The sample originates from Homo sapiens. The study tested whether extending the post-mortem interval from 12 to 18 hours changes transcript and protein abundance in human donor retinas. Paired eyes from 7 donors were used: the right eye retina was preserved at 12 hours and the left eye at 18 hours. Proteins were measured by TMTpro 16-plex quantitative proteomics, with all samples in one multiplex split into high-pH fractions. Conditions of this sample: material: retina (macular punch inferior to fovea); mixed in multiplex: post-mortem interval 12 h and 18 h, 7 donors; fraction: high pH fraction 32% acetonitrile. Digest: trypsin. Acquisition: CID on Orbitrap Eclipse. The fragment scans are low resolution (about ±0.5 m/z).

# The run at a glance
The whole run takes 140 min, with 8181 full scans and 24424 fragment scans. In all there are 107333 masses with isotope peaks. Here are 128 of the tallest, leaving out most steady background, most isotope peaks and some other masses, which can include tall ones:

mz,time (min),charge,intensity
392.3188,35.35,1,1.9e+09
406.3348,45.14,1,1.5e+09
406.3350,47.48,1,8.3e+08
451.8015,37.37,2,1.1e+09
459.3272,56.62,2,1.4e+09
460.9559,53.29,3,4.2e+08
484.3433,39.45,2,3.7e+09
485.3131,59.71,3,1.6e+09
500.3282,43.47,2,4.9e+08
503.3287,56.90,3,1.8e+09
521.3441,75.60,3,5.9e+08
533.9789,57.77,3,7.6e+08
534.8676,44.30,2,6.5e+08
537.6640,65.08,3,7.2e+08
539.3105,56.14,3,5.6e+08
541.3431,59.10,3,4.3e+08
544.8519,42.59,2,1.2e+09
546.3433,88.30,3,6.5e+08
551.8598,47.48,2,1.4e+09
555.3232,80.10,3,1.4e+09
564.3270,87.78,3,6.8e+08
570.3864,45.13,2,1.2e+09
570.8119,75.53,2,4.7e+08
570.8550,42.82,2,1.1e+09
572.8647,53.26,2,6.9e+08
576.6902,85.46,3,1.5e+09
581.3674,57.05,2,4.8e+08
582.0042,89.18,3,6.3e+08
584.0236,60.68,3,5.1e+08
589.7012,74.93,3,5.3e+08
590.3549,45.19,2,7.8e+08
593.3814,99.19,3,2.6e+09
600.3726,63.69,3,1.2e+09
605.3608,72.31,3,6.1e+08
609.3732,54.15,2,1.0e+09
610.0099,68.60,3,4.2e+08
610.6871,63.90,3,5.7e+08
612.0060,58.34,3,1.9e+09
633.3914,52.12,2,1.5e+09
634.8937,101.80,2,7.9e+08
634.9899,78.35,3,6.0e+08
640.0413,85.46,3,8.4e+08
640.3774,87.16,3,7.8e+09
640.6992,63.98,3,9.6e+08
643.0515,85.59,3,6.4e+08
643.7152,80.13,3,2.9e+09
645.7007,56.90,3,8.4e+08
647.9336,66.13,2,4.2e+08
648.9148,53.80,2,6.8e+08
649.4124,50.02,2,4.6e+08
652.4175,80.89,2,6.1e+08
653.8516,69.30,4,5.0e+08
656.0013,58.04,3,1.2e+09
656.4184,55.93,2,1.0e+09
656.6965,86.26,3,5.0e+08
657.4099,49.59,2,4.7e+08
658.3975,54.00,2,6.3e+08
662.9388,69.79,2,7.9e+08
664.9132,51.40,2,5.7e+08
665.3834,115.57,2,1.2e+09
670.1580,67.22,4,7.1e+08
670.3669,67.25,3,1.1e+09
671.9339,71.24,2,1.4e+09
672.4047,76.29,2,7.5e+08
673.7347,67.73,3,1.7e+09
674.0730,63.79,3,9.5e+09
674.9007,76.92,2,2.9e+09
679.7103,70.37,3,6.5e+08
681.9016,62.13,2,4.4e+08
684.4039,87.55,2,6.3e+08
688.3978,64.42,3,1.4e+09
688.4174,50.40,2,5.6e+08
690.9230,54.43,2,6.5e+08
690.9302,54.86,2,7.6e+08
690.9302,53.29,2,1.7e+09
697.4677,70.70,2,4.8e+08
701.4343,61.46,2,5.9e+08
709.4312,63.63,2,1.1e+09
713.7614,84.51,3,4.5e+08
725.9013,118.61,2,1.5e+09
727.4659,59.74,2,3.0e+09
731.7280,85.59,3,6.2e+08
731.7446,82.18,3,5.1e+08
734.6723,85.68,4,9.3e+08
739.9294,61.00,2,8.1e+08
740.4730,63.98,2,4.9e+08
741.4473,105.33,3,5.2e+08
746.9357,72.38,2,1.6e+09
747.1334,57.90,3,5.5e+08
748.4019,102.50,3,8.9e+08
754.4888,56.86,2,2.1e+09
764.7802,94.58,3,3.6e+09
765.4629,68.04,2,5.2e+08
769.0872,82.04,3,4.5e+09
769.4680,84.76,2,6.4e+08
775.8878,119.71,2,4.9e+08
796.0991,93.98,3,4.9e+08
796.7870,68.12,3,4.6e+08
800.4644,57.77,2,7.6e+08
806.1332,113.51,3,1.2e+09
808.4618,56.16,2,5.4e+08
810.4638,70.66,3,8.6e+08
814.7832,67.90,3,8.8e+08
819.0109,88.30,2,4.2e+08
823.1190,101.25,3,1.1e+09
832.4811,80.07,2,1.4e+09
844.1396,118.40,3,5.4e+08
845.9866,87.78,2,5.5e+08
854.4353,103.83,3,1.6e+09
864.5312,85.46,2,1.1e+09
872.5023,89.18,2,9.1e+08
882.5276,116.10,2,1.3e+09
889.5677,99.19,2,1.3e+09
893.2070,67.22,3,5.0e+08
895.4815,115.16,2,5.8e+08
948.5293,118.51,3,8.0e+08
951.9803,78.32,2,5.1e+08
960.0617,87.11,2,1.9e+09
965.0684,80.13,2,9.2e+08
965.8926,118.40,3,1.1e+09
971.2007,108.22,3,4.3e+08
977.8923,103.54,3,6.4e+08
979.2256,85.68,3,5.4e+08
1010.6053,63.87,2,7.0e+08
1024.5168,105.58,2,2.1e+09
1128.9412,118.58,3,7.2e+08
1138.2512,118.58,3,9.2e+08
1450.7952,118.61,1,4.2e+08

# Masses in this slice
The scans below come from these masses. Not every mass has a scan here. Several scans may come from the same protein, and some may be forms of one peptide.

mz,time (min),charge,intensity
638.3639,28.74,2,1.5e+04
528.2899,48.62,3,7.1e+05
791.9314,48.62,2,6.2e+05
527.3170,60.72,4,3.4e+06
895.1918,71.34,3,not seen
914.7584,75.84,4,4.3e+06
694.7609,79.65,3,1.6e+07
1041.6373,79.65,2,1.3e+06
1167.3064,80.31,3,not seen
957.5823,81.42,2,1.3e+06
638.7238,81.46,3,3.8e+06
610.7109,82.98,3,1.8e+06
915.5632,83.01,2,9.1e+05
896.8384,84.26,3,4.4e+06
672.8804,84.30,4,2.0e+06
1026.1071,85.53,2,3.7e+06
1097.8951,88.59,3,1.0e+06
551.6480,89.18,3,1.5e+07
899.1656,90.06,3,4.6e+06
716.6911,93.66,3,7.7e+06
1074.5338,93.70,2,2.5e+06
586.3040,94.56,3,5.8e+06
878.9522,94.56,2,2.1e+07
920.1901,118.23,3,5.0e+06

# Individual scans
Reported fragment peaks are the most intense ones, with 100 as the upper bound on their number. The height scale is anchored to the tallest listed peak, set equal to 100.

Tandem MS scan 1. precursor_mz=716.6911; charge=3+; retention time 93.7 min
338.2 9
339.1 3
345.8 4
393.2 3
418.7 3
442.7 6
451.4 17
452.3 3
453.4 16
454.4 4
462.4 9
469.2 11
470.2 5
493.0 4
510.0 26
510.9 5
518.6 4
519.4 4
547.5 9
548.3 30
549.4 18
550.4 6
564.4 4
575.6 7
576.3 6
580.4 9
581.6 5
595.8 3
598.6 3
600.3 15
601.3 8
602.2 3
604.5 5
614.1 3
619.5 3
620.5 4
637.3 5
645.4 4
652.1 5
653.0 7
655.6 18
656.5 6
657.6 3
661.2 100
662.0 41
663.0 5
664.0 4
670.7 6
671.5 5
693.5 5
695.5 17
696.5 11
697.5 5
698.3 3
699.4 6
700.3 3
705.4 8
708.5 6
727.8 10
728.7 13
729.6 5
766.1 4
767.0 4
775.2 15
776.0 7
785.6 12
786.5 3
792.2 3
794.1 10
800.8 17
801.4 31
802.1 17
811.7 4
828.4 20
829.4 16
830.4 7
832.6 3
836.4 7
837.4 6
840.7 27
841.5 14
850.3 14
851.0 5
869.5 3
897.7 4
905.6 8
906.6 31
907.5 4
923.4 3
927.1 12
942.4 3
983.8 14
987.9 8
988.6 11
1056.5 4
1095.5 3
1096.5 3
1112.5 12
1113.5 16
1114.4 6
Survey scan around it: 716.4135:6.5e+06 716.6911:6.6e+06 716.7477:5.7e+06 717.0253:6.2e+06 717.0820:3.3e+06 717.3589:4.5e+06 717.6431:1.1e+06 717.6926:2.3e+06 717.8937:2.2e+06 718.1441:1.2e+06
Sequence: [+304.2071]-AC[+57.0215]TAQSLGNLLDMMYR
Est. probability: 99%
Identified fragments: y2 (338.2) | y3 (469.2) | y4 (600.3) | y6 (828.4) | y9 (1112.5) | b3 (637.3) | b5 (836.4) | b8++ (547.5) | b10++ (661.2) | b12++ (775.2) | b13++ (840.7)

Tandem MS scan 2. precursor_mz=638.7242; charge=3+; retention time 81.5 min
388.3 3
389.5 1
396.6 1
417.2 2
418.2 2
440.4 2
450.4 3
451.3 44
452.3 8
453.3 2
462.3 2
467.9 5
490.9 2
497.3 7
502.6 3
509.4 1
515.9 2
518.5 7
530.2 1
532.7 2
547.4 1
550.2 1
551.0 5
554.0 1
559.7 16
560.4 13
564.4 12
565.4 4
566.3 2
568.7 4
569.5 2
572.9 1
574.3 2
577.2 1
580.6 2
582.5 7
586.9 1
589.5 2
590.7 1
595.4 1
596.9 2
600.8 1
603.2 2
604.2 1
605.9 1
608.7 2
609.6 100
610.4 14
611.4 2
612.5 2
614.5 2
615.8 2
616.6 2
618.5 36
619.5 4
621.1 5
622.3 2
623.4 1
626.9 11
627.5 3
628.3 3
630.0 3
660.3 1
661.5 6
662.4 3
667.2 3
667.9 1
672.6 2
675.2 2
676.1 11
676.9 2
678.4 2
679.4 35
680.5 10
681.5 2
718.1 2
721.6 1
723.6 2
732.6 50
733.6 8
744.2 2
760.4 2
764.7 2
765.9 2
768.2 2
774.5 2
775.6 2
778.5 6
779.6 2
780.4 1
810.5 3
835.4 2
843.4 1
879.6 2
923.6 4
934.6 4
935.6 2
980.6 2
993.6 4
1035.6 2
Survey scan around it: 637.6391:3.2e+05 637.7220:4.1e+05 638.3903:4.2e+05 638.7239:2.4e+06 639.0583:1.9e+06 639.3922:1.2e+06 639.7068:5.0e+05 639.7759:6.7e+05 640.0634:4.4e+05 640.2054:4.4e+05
Sequence: [+304.2071]-GVIFNVTTVDLK[+304.2071]
Est. probability: 99%
Identified fragments: y1 (451.3) | y2 (564.4) | y3 (679.4) | y4 (778.5) | y6++ (490.9) | b6 (934.6) | b6++ (467.9) | b7 (1035.6) | b9++ (618.5) | b10++ (676.1) | b11++ (732.6) | b8-H2O++ (559.7) | b9-H2O++ (609.6) | y1 isotope (452.3) | y2 isotope (565.4) | y3 isotope (680.5) | y4 isotope (779.6) | b6 isotope (935.6)

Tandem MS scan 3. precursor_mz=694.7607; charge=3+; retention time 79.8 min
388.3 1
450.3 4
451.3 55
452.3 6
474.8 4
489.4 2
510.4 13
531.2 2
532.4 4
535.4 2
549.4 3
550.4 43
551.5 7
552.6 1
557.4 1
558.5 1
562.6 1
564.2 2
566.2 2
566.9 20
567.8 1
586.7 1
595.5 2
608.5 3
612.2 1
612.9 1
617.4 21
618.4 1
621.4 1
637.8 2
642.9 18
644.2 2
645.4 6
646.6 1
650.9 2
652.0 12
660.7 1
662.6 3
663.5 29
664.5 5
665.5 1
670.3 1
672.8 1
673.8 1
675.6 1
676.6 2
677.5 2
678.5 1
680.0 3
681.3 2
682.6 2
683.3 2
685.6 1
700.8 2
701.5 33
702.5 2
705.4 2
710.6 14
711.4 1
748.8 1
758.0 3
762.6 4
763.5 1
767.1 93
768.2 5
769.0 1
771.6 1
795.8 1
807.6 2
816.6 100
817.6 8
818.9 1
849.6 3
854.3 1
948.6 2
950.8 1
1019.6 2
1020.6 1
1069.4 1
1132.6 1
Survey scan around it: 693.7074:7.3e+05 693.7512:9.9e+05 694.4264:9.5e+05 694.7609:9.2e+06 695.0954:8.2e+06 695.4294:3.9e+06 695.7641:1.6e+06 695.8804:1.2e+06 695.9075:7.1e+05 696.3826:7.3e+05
Sequence: [+304.2071]-AISESGVALTSVLVK[+304.2071]
Est. probability: 99%
Identified fragments: y1 (451.3) | y2 (550.4) | y3 (663.5) | y4 (762.6) | y5 (849.6) | b4 (705.4) | b7 (948.6) | b7++ (474.8) | b8++ (510.4) | b9++ (566.9) | b12++ (710.6) | b13++ (767.1) | b14++ (816.6) | y3-H2O (645.4) | b11-H2O++ (652.0) | b12-H2O++ (701.5) | b13-H2O++ (758.0) | y9++ or b10++ (617.4) | y1 isotope (452.3) | y2 isotope (551.5) | y3-H2O isotope (646.6) | y3 isotope (664.5) | y4 isotope (763.5)

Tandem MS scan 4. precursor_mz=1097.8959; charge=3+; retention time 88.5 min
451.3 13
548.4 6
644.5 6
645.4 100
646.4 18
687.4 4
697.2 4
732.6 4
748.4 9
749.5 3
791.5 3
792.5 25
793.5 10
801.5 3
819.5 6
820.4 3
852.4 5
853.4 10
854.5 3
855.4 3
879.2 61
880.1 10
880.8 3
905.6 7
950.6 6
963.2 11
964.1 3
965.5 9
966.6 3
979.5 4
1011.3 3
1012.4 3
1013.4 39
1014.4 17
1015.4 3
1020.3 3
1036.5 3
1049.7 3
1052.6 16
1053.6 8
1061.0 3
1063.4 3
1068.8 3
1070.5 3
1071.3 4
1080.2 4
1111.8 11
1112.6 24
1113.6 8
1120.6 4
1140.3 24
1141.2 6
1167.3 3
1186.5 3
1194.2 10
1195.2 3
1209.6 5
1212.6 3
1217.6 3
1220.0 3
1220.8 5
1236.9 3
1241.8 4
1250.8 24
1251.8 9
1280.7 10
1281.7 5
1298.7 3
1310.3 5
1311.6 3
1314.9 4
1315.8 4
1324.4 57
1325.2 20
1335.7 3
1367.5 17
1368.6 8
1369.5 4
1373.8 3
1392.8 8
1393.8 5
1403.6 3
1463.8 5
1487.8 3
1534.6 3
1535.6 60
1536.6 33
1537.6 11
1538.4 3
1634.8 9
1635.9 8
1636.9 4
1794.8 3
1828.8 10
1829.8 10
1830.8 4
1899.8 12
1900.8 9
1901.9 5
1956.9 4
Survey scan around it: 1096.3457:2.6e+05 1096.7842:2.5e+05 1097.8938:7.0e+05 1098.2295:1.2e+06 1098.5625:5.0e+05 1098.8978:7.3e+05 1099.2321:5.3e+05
Sequence: [+304.2071]-C[+57.0215]C[+57.0215]VEC[+57.0215]PPC[+57.0215]PAPPVAGPSVFLFPPK[+304.2071]
Est. probability: 99%
Identified fragments: y1 (451.3) | y2 (548.4) | y3 (645.4) | y4 (792.5) | y5 (905.6) | y6 (1052.6) | y9 (1335.7) | y10 (1392.8) | y11 (1463.8) | y14++ (879.2) | y16++ (963.2) | y19++ (1140.3) | b4 (853.4) | b5 (1013.4) | b8 (1367.5) | b10 (1535.6) | b13 (1828.8) | b14 (1899.8) | b14++ (950.6) | b15 (1956.9) | b18++ (1120.6) | b19++ (1194.2) | b20++ (1250.8) | b21++ (1324.4) | y8-H2O (1220.8) | b18-H2O++ (1111.8) | y3 isotope (646.4) | y4 isotope (793.5) | b4 isotope (854.5) | b5 isotope (1014.4) | y6 isotope (1053.6) | b8 isotope (1368.6) | y10 isotope (1393.8) | b10 isotope (1536.6) | b13 isotope (1829.8) | b14 isotope (1900.8)

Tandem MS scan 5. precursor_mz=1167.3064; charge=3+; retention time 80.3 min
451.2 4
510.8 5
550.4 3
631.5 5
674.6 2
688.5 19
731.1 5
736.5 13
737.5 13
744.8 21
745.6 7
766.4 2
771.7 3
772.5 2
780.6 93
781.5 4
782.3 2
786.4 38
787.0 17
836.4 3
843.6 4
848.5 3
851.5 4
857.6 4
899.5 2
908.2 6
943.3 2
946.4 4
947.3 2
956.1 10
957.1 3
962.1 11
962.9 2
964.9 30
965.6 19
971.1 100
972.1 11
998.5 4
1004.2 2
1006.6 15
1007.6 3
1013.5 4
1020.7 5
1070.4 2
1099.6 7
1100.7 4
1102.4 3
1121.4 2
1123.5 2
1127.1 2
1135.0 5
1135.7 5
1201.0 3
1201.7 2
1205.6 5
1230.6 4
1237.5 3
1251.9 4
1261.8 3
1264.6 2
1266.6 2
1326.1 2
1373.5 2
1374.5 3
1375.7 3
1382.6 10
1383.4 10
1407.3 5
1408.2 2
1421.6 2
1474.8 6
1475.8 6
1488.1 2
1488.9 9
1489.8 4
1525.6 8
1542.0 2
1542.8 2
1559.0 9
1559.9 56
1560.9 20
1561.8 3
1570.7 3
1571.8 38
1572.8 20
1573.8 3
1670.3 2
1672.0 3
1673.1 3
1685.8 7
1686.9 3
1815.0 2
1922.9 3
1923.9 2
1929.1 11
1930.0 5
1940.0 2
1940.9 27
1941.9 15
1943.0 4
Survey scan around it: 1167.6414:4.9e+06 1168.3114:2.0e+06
Sequence: [+304.2071]-K[+304.2071]PADLQNLAPGTNPPFMTFDGEVK[+304.2071]
Est. probability: 99%
Identified fragments: y1 (451.2) | y2 (550.4) | y4 (736.5) | y5 (851.5) | y6 (998.5) | y7 (1099.6) | y8 (1230.6) | y10 (1474.8) | y11 (1571.8) | y11++ (786.4) | y12 (1685.8) | y12++ (843.6) | y15 (1940.9) | y15++ (971.1) | y16++ (1006.6) | b4 (1020.7) | b4++ (510.8) | b6 (1261.8) | b6++ (631.5) | b7 (1375.7) | b7++ (688.5) | b8 (1488.9) | b8++ (744.8) | b9 (1559.9) | b9++ (780.6) | b11++ (857.6) | b12 (1815.0) | b12++ (908.2) | b13 (1929.1) | b13++ (964.9) | b14++ (1013.5) | b16++ (1135.7) | b18++ (1251.9) | b22++ (1475.8) | y15-H2O++ (962.1) | b13-H2O++ (956.1) | b20++ or y23++ (1382.6) | y7 isotope (1100.7) | b8 isotope (1489.8) | b9 isotope (1560.9) | y11 isotope (1572.8) | y12 isotope (1686.9) | b13 isotope (1930.0) | y15 isotope (1941.9)

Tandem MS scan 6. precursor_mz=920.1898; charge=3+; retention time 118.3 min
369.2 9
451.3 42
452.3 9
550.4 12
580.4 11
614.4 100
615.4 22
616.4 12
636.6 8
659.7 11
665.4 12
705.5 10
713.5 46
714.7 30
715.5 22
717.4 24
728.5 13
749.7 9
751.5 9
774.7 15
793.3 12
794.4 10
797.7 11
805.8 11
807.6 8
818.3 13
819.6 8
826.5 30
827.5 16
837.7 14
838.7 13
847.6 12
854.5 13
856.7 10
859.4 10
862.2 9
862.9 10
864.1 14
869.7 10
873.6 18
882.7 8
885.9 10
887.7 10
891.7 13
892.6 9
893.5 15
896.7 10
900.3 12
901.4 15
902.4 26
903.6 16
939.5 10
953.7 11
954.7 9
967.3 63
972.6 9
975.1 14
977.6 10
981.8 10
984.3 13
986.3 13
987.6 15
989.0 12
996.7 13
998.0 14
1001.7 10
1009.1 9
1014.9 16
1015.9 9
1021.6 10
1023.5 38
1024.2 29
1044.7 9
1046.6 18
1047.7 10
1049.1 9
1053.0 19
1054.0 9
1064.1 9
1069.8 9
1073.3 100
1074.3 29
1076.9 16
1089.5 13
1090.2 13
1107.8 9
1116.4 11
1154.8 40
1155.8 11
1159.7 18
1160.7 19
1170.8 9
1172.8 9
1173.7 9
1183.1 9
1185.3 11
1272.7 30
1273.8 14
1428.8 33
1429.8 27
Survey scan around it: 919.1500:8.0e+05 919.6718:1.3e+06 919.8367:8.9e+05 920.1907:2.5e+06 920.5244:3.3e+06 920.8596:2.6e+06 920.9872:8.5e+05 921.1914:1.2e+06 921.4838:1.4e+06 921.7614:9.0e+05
Sequence: [+304.2071]-DLEGVDIILGVC[+57.0215]SSGLLVYK[+304.2071]
Est. probability: 99%
Identified fragments: y1 (451.3) | y2 (614.4) | y3 (713.5) | y4 (826.5) | y6 (996.7) | y8 (1170.8) | y17++ (1049.1) | b7 (1046.6) | b8 (1159.7) | b9 (1272.7) | b10++ (665.4) | b11 (1428.8) | b16++ (967.3) | b17++ (1023.5) | b18++ (1073.3) | b19++ (1154.8) | y1 isotope (452.3) | y2 isotope (615.4) | y4 isotope (827.5) | b7 isotope (1047.7) | b9 isotope (1273.8)

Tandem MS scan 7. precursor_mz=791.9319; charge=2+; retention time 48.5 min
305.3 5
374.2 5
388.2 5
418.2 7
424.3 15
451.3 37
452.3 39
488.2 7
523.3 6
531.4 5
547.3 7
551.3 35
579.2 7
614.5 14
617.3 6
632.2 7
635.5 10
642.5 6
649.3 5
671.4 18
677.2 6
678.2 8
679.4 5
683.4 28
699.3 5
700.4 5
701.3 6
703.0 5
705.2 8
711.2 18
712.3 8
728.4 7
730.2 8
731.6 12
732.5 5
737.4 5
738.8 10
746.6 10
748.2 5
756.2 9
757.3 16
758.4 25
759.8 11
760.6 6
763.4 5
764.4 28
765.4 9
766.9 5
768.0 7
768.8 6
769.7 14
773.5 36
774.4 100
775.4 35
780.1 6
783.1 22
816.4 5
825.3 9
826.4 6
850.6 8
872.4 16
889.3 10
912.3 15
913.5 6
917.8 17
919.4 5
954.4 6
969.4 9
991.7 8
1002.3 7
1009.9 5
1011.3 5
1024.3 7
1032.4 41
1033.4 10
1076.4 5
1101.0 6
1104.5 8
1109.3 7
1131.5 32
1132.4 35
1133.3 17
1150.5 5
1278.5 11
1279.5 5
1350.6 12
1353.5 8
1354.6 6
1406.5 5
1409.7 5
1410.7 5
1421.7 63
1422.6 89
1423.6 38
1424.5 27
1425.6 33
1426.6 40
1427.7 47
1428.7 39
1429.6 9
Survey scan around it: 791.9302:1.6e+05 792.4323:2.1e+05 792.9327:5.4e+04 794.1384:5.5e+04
Sequence: [+304.2071]-FVC[+57.0215]NSGYK[+304.2071]
Est. probability: 99%
Identified fragments: y1 (451.3) | y2 (614.5) | y3 (671.4) | y4 (758.4) | y5 (872.4) | y6 (1032.4) | y7 (1131.5) | b1 (452.3) | b2 (551.3) | b3 (711.2) | b4 (825.3) | b5 (912.3) | b6 (969.4) | b7 (1132.4) | a1 (424.3) | a2 (523.3) | a3 (683.4) | a7 (1104.5) | precursor-H2O++ (783.1) | b3 isotope (712.3) | b5 isotope (913.5) | y6 isotope (1033.4) | b7 isotope (1133.3)

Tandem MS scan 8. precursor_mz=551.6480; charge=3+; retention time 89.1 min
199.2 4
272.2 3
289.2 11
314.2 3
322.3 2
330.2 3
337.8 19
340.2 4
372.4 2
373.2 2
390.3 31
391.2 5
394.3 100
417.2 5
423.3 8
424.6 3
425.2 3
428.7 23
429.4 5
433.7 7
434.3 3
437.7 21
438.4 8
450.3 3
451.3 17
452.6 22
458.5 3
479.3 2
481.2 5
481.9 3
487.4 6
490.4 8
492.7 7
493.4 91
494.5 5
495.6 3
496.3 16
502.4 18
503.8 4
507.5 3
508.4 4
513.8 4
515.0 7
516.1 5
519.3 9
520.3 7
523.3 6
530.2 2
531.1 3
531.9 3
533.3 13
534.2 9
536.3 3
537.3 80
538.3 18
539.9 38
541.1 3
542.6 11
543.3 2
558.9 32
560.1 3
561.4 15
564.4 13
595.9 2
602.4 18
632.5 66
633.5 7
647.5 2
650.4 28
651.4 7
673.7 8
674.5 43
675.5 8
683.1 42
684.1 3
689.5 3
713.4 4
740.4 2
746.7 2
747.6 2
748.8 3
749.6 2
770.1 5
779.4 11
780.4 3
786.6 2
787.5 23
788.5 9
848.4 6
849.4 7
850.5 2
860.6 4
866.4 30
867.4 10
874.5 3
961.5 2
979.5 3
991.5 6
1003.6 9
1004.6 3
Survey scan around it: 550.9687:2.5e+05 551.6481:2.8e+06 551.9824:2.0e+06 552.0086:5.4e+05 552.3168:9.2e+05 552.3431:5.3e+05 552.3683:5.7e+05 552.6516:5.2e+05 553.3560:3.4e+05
Sequence: [+304.2071]-AGQLLSELFTNR
Est. probability: 65%
Other candidates: [+304.2071]-AGQLISELFTNR, 35%
Mass alone cannot separate the I and L versions.
Identified fragments, taking the likeliest candidate: y2 (289.2) | y3 (390.3) | y4 (537.3) | y5 (650.4) | y6 (779.4) | y7 (866.4) | y8 (979.5) | y8++ (490.4) | b3 (561.4) | b4 (674.5) | b4++ (337.8) | b5 (787.5) | b5++ (394.3) | b6 (874.5) | b6++ (437.7) | b7 (1003.6) | b7++ (502.4) | b8++ (558.9) | b9++ (632.5) | b10++ (683.1) | y3-NH3 (373.2) | y4-H2O (519.3) | b3-H2O (543.3) | b7-H2O++ (493.4) | a3 (533.3) | y3 isotope (391.2) | y4 isotope (538.3) | y5 isotope (651.4) | b4 isotope (675.5) | y6 isotope (780.4) | b5 isotope (788.5) | y7 isotope (867.4) | b7 isotope (1004.6)

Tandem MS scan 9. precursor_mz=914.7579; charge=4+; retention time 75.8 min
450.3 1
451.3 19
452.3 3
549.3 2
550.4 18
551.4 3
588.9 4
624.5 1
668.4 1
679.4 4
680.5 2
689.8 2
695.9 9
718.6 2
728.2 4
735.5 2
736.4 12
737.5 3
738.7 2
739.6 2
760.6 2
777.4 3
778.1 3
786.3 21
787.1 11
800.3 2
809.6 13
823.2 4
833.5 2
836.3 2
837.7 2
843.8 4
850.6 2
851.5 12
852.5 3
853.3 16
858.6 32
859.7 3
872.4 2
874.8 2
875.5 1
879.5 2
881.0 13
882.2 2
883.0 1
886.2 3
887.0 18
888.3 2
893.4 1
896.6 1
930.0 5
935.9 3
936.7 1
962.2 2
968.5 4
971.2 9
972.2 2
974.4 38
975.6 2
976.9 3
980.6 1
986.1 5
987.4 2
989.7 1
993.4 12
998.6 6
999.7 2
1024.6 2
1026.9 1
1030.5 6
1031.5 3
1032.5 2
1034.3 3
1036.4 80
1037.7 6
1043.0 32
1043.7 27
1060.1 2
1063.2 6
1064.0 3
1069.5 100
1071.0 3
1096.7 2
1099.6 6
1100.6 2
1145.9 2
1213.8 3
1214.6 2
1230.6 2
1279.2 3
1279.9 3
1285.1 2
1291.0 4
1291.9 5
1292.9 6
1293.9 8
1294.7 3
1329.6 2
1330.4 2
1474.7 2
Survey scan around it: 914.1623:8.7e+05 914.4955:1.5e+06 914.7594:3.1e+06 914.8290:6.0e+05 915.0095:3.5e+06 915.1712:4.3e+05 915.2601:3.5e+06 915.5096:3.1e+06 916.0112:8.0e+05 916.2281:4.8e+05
Against scan 5, the neutral mass is about 156.11 Da heavier. The peaks in common include scan 5's y2, y4, y5, y6, y7, y8, y11++ and y15++. Shifted by that mass, divided by the ion's charge: scan 5's b4++ to 588.9 (b5++ here), b9++ to 858.6 (b10++ here), b12++ to 986.1 (b13++ here), b13++ to 1043.0 (b14++ here), b16++ to 1213.8 (b17++ here).
Sequence: [+304.2071]-RK[+304.2071]PADLQNLAPGTNPPFMTFDGEVK[+304.2071]
Est. probability: 99%
Identified fragments: y1 (451.3) | y2 (550.4) | y3 (679.4) | y4 (736.4) | y5 (851.5) | y6 (998.6) | y7 (1099.6) | y8 (1230.6) | y11++ (786.3) | y15++ (971.2) | b5++ (588.9) | b10++ (858.6) | b13++ (986.1) | b14++ (1043.0) | b14+++ (695.9) | b17++ (1213.8) | b17+++ (809.6) | b18++ (1279.2) | b18+++ (853.3) | b19+++ (887.0) | b21+++ (974.4) | b22+++ (993.4) | b23+++ (1036.4) | b24+++ (1069.5) | b4-H2O (1043.7) | y1 isotope (452.3) | y2 isotope (551.4) | y3 isotope (680.5) | y4 isotope (737.5) | y5 isotope (852.5) | y6 isotope (999.7) | y7 isotope (1100.6)

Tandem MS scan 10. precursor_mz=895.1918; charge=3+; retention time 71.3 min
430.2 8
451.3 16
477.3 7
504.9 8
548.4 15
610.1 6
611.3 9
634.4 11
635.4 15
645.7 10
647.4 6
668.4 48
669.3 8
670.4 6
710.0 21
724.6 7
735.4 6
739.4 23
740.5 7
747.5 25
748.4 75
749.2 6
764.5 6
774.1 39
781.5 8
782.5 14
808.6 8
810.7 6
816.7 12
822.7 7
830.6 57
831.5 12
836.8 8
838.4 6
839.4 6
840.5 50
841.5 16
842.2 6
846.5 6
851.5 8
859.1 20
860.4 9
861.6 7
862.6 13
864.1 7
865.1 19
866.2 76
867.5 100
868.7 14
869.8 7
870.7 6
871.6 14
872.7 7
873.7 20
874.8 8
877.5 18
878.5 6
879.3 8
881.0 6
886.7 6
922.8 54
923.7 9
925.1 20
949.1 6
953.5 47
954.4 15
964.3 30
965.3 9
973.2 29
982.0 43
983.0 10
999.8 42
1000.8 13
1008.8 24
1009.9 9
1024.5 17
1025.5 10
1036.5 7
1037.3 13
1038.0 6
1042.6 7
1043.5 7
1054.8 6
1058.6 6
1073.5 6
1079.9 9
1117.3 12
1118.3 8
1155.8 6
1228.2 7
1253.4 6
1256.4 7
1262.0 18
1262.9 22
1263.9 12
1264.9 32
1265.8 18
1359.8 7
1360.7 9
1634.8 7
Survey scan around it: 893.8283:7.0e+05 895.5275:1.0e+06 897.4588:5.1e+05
Sequence: [+304.2071]-GDVK[+304.2071]PLAEQIAITAGC[+57.0215]K[+304.2071]
Est. probability: 99%
Identified fragments: y1 (451.3) | y2 (611.3) | y3 (668.4) | y4 (739.4) | y5 (840.5) | y6 (953.5) | y7 (1024.5) | y13++ (838.4) | y14++ (1054.8) | b2 (477.3) | b4++ (504.9) | b7++ (645.7) | b8++ (710.0) | b9++ (774.1) | b10++ (830.6) | b11++ (866.2) | b12++ (922.8) | b13++ (973.2) | b15++ (1037.3) | b16++ (1117.3) | b13-H2O++ (964.3) | b14-H2O++ (999.8) | a3 (548.4) | b14++ or b4 (1008.8) | y3 isotope (669.3) | y4 isotope (740.5) | y5 isotope (841.5) | y6 isotope (954.4) | y7 isotope (1025.5)

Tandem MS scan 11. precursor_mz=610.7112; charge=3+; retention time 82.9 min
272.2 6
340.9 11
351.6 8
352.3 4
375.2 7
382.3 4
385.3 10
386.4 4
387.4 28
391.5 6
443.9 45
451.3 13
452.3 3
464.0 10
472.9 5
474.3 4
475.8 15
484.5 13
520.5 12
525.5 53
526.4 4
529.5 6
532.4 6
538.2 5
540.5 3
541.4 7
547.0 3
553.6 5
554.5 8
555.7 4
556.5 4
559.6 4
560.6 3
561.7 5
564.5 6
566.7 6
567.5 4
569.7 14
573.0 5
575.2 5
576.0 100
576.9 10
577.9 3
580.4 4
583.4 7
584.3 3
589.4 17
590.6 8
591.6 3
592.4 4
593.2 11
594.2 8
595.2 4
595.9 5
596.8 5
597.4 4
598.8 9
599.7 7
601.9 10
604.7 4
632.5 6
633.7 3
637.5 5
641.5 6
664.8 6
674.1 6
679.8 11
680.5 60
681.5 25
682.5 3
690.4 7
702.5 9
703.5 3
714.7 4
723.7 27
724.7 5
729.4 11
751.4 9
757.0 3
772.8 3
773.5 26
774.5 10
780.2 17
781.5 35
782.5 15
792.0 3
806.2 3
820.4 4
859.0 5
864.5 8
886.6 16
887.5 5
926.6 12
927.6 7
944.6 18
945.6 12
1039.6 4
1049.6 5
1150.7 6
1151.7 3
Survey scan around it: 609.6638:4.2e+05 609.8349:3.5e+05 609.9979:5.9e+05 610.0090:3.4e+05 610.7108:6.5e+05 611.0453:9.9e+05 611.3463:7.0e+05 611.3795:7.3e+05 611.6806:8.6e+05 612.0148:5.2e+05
Sequence: [+304.2071]-VQGLALYTPVVLPR
Est. probability: 99%
Identified fragments: y2 (272.2) | y3 (385.3) | y5 (583.4) | y6 (680.5) | y6++ (340.9) | y7 (781.5) | y8 (944.6) | y8++ (472.9) | y9++ (529.5) | b2 (532.4) | b3 (589.4) | b4 (702.5) | b5 (773.5) | b5++ (387.4) | b6 (886.6) | b6++ (443.9) | b7 (1049.6) | b7++ (525.5) | b8 (1150.7) | b8++ (576.0) | b11++ (723.7) | b12++ (780.2) | y8-H2O (926.6) | y8-H2O++ (464.0) | y9-H2O++ (520.5) | y5 isotope (584.3) | y6 isotope (681.5) | b4 isotope (703.5) | b5 isotope (774.5) | y7 isotope (782.5) | b6 isotope (887.5) | y8 isotope (945.6) | b8 isotope (1151.7)

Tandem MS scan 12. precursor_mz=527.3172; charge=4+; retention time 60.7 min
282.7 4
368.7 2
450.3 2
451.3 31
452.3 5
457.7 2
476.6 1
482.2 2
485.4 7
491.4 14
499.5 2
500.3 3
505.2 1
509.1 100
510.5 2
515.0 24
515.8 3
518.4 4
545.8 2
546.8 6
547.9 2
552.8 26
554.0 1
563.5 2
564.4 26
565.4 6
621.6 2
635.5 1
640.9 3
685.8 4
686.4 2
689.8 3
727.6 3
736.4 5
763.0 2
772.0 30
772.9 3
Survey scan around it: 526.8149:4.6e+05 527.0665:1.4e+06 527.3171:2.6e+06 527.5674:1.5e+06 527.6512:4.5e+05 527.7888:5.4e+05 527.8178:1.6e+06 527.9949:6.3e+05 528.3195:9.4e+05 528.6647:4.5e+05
Sequence: [+304.2071]-K[+304.2071]PEMFETAIK[+304.2071]
Est. probability: 99%
Identified fragments: y1 (451.3) | y2 (564.4) | y2++ (282.7) | b5++ (621.6) | b8++ (772.0) | y1 isotope (452.3) | y2 isotope (565.4)

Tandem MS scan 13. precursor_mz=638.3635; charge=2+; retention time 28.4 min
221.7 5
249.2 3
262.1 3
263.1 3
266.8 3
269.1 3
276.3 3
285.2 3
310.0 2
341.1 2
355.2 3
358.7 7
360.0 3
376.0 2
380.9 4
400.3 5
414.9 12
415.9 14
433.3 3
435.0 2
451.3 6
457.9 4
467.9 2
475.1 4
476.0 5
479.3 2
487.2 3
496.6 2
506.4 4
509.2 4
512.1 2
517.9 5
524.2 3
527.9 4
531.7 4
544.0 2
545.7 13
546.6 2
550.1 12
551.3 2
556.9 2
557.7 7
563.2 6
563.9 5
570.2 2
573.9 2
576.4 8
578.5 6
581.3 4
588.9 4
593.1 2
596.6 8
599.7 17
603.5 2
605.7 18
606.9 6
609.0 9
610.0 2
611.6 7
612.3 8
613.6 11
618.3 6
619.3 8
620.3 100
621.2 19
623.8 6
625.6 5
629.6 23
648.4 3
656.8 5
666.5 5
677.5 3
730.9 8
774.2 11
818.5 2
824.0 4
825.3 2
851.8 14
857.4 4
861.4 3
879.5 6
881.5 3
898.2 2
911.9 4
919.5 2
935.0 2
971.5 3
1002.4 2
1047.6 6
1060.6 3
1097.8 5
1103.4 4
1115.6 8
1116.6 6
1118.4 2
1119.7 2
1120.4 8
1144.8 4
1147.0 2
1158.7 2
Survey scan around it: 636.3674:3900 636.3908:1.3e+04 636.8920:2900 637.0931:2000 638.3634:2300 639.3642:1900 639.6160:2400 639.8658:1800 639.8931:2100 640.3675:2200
Sequence: unassigned

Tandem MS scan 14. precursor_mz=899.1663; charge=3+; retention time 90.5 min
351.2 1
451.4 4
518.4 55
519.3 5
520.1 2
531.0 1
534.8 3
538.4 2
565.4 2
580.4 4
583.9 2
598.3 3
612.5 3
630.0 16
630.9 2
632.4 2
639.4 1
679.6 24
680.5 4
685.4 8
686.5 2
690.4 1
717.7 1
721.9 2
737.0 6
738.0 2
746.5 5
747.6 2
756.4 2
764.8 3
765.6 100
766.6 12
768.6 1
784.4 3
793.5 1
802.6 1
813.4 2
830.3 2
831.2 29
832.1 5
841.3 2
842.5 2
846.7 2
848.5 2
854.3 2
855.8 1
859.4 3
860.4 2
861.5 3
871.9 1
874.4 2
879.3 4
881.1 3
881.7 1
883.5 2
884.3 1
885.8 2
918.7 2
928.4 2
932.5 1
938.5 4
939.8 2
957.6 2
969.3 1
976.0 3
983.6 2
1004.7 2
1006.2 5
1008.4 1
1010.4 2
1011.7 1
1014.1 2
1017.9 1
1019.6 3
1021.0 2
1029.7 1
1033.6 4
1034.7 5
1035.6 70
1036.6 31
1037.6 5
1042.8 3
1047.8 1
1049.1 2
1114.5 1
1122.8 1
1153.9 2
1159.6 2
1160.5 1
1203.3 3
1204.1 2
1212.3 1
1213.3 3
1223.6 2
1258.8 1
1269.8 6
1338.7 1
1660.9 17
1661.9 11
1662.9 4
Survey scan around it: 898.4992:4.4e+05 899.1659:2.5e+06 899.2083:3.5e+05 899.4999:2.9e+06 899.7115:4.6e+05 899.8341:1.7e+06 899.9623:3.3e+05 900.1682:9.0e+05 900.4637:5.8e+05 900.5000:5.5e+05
Sequence: [+304.2071]-ITINPGC[+57.0215]VVVDGMPPGVSFK[+304.2071]
Est. probability: 99%
Identified fragments: y1 (451.4) | y2 (598.3) | y3 (685.4) | y4 (784.4) | y6 (938.5) | y7 (1035.6) | y7++ (518.4) | y9 (1223.6) | y9++ (612.5) | b3 (632.4) | b4 (746.5) | b8 (1159.6) | b9++ (630.0) | b10++ (679.6) | b11++ (737.0) | b12++ (765.6) | b13 (1660.9) | b13++ (831.2) | b17++ (1006.2) | y3 isotope (686.5) | b4 isotope (747.6) | y7 isotope (1036.6) | b8 isotope (1160.5) | b13 isotope (1661.9)

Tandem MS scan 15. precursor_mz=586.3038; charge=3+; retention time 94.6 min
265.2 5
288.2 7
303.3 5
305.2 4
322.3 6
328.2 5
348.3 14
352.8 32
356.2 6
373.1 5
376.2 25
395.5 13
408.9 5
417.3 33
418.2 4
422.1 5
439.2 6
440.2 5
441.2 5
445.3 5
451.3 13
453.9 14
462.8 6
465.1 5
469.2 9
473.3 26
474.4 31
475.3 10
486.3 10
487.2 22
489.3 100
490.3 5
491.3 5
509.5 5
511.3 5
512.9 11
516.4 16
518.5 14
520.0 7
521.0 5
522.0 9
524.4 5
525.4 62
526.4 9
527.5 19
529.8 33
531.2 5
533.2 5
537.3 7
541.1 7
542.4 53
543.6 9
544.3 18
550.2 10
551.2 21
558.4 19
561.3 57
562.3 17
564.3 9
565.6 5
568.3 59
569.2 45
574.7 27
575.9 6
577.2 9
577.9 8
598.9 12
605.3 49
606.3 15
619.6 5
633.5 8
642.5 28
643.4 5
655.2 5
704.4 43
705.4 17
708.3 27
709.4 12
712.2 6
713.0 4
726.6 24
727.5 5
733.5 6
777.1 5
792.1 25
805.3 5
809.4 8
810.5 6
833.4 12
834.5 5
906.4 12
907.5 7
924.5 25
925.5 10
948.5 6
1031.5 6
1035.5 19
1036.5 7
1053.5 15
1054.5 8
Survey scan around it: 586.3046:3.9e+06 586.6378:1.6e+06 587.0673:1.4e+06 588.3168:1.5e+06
Sequence: [+304.2071]-WNVEDTFSWLR
Est. probability: 99%
Identified fragments: y2 (288.2) | y3 (474.4) | y4 (561.3) | y5 (708.3) | y6 (809.4) | y7 (924.5) | y7++ (462.8) | y8 (1053.5) | y8++ (527.5) | b2 (605.3) | b3 (704.4) | b3++ (352.8) | b4 (833.4) | b4++ (417.3) | b5 (948.5) | b6++ (525.4) | b7++ (598.9) | b8++ (642.5) | b10++ (792.1) | y7-H2O (906.4) | y7-H2O++ (453.9) | y8-H2O (1035.5) | b6-H2O (1031.5) | b6-H2O++ (516.4) | b9-H2O++ (726.6) | y3 isotope (475.3) | y4 isotope (562.3) | b2 isotope (606.3) | b3 isotope (705.4) | y5 isotope (709.4) | b4 isotope (834.5) | y7 isotope (925.5) | y8 isotope (1054.5)

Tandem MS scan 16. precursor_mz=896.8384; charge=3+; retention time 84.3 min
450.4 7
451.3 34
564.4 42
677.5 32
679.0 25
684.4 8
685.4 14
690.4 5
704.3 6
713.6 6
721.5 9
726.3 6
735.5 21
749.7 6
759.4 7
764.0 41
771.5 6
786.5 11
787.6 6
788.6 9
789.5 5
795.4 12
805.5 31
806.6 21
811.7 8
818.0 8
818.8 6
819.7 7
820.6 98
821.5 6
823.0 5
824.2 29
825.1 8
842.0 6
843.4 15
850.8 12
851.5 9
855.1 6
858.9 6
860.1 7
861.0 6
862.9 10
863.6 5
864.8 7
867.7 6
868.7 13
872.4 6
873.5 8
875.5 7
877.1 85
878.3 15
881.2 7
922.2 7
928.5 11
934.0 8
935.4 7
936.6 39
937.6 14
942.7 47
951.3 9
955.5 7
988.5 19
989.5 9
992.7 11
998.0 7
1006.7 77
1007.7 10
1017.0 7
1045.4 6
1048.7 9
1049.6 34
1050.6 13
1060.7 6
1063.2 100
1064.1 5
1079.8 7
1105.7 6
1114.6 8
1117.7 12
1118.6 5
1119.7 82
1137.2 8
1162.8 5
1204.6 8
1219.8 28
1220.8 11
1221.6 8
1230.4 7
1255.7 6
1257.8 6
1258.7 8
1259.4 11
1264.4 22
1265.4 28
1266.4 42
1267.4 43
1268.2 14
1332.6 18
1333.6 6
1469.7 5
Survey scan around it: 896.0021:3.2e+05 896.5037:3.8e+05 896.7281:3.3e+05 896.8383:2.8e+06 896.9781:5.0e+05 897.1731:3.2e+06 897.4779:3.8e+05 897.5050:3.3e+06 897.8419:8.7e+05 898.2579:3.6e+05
Sequence: [+304.2071]-NLNLNDESQHGLLMQLLK[+304.2071]
Est. probability: 99%
Identified fragments: y1 (451.3) | y2 (564.4) | y3 (677.5) | y4 (805.5) | y5 (936.6) | y6 (1049.6) | y7 (1162.8) | y8 (1219.8) | y9++ (679.0) | y11++ (786.5) | y12++ (851.5) | b4 (759.4) | b5 (873.5) | b6 (988.5) | b7 (1117.7) | b8 (1204.6) | b9 (1332.6) | b10 (1469.7) | b10++ (735.5) | b11++ (764.0) | b12++ (820.6) | b13++ (877.1) | b14++ (942.7) | b15++ (1006.7) | b16++ (1063.2) | b17++ (1119.7) | y4-NH3 (788.6) | b12-H2O++ (811.7) | y4-NH3 isotope (789.5) | y4 isotope (806.6) | y5 isotope (937.6) | b6 isotope (989.5) | y6 isotope (1050.6) | b7 isotope (1118.6) | y8 isotope (1220.8) | b9 isotope (1333.6)

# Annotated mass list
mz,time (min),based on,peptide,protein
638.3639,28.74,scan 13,unknown,-
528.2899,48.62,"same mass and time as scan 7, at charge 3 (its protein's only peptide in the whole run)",[+304.2071]-FVC[+57.0215]NSGYK[+304.2071],CFH (rests on one peptide)
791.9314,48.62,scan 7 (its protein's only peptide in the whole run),[+304.2071]-FVC[+57.0215]NSGYK[+304.2071],CFH (rests on one peptide)
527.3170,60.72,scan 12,[+304.2071]-K[+304.2071]PEMFETAIK[+304.2071],GTF2I
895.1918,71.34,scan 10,[+304.2071]-GDVK[+304.2071]PLAEQIAITAGC[+57.0215]K[+304.2071],CES1
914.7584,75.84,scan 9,[+304.2071]-RK[+304.2071]PADLQNLAPGTNPPFMTFDGEVK[+304.2071],CLIC6
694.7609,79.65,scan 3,[+304.2071]-AISESGVALTSVLVK[+304.2071],CES1 (or a close relative)
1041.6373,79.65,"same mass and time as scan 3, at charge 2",[+304.2071]-AISESGVALTSVLVK[+304.2071],CES1 (or a close relative)
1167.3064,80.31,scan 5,[+304.2071]-K[+304.2071]PADLQNLAPGTNPPFMTFDGEVK[+304.2071],CLIC6
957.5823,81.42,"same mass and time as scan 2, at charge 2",[+304.2071]-GVIFNVTTVDLK[+304.2071],CLIC6
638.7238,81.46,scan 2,[+304.2071]-GVIFNVTTVDLK[+304.2071],CLIC6
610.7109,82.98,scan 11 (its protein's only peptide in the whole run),[+304.2071]-VQGLALYTPVVLPR,AGT (rests on one peptide)
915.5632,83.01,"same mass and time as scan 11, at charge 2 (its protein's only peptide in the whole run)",[+304.2071]-VQGLALYTPVVLPR,AGT (rests on one peptide)
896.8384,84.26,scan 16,[+304.2071]-NLNLNDESQHGLLMQLLK[+304.2071],XPO7
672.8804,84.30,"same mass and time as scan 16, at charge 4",[+304.2071]-NLNLNDESQHGLLMQLLK[+304.2071],XPO7
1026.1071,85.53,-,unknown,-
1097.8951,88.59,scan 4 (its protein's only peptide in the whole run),[+304.2071]-C[+57.0215]C[+57.0215]VEC[+57.0215]PPC[+57.0215]PAPPVAGPSVFLFPPK[+304.2071],IGHG2 (rests on one peptide)
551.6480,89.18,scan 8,[+304.2071]-AGQLLSELFTNR (I or L uncertain),CES1 (or a close relative)
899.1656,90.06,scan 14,[+304.2071]-ITINPGC[+57.0215]VVVDGMPPGVSFK[+304.2071],GTF2I
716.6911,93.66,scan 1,[+304.2071]-AC[+57.0215]TAQSLGNLLDMMYR,DGUOK
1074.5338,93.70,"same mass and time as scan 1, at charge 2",[+304.2071]-AC[+57.0215]TAQSLGNLLDMMYR,DGUOK
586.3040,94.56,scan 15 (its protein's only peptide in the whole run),[+304.2071]-WNVEDTFSWLR,PCIF1 (rests on one peptide)
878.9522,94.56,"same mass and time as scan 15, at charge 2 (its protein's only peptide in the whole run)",[+304.2071]-WNVEDTFSWLR,PCIF1 (rests on one peptide)
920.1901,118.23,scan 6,[+304.2071]-DLEGVDIILGVC[+57.0215]SSGLLVYK[+304.2071],EPB41

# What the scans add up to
- Scans 2, 5 and 9: 3 peptides of Chloride intracellular channel protein 6 (CLIC6, Q96NY7). These scans cover residues 501-537 of its 704 residues.
- Scans 3, 8 and 10: 3 peptides of Liver carboxylesterase 1 (CES1, P23141). These scans cover residues 93-104, 243-257 and 259-275 of its 567 residues. 2 of the peptides could also come from a close relative.
- Scans 12 and 14: 2 peptides of General transcription factor II-I (GTF2I, P78347). These scans cover residues 807-816 and 897-916 of its 998 residues.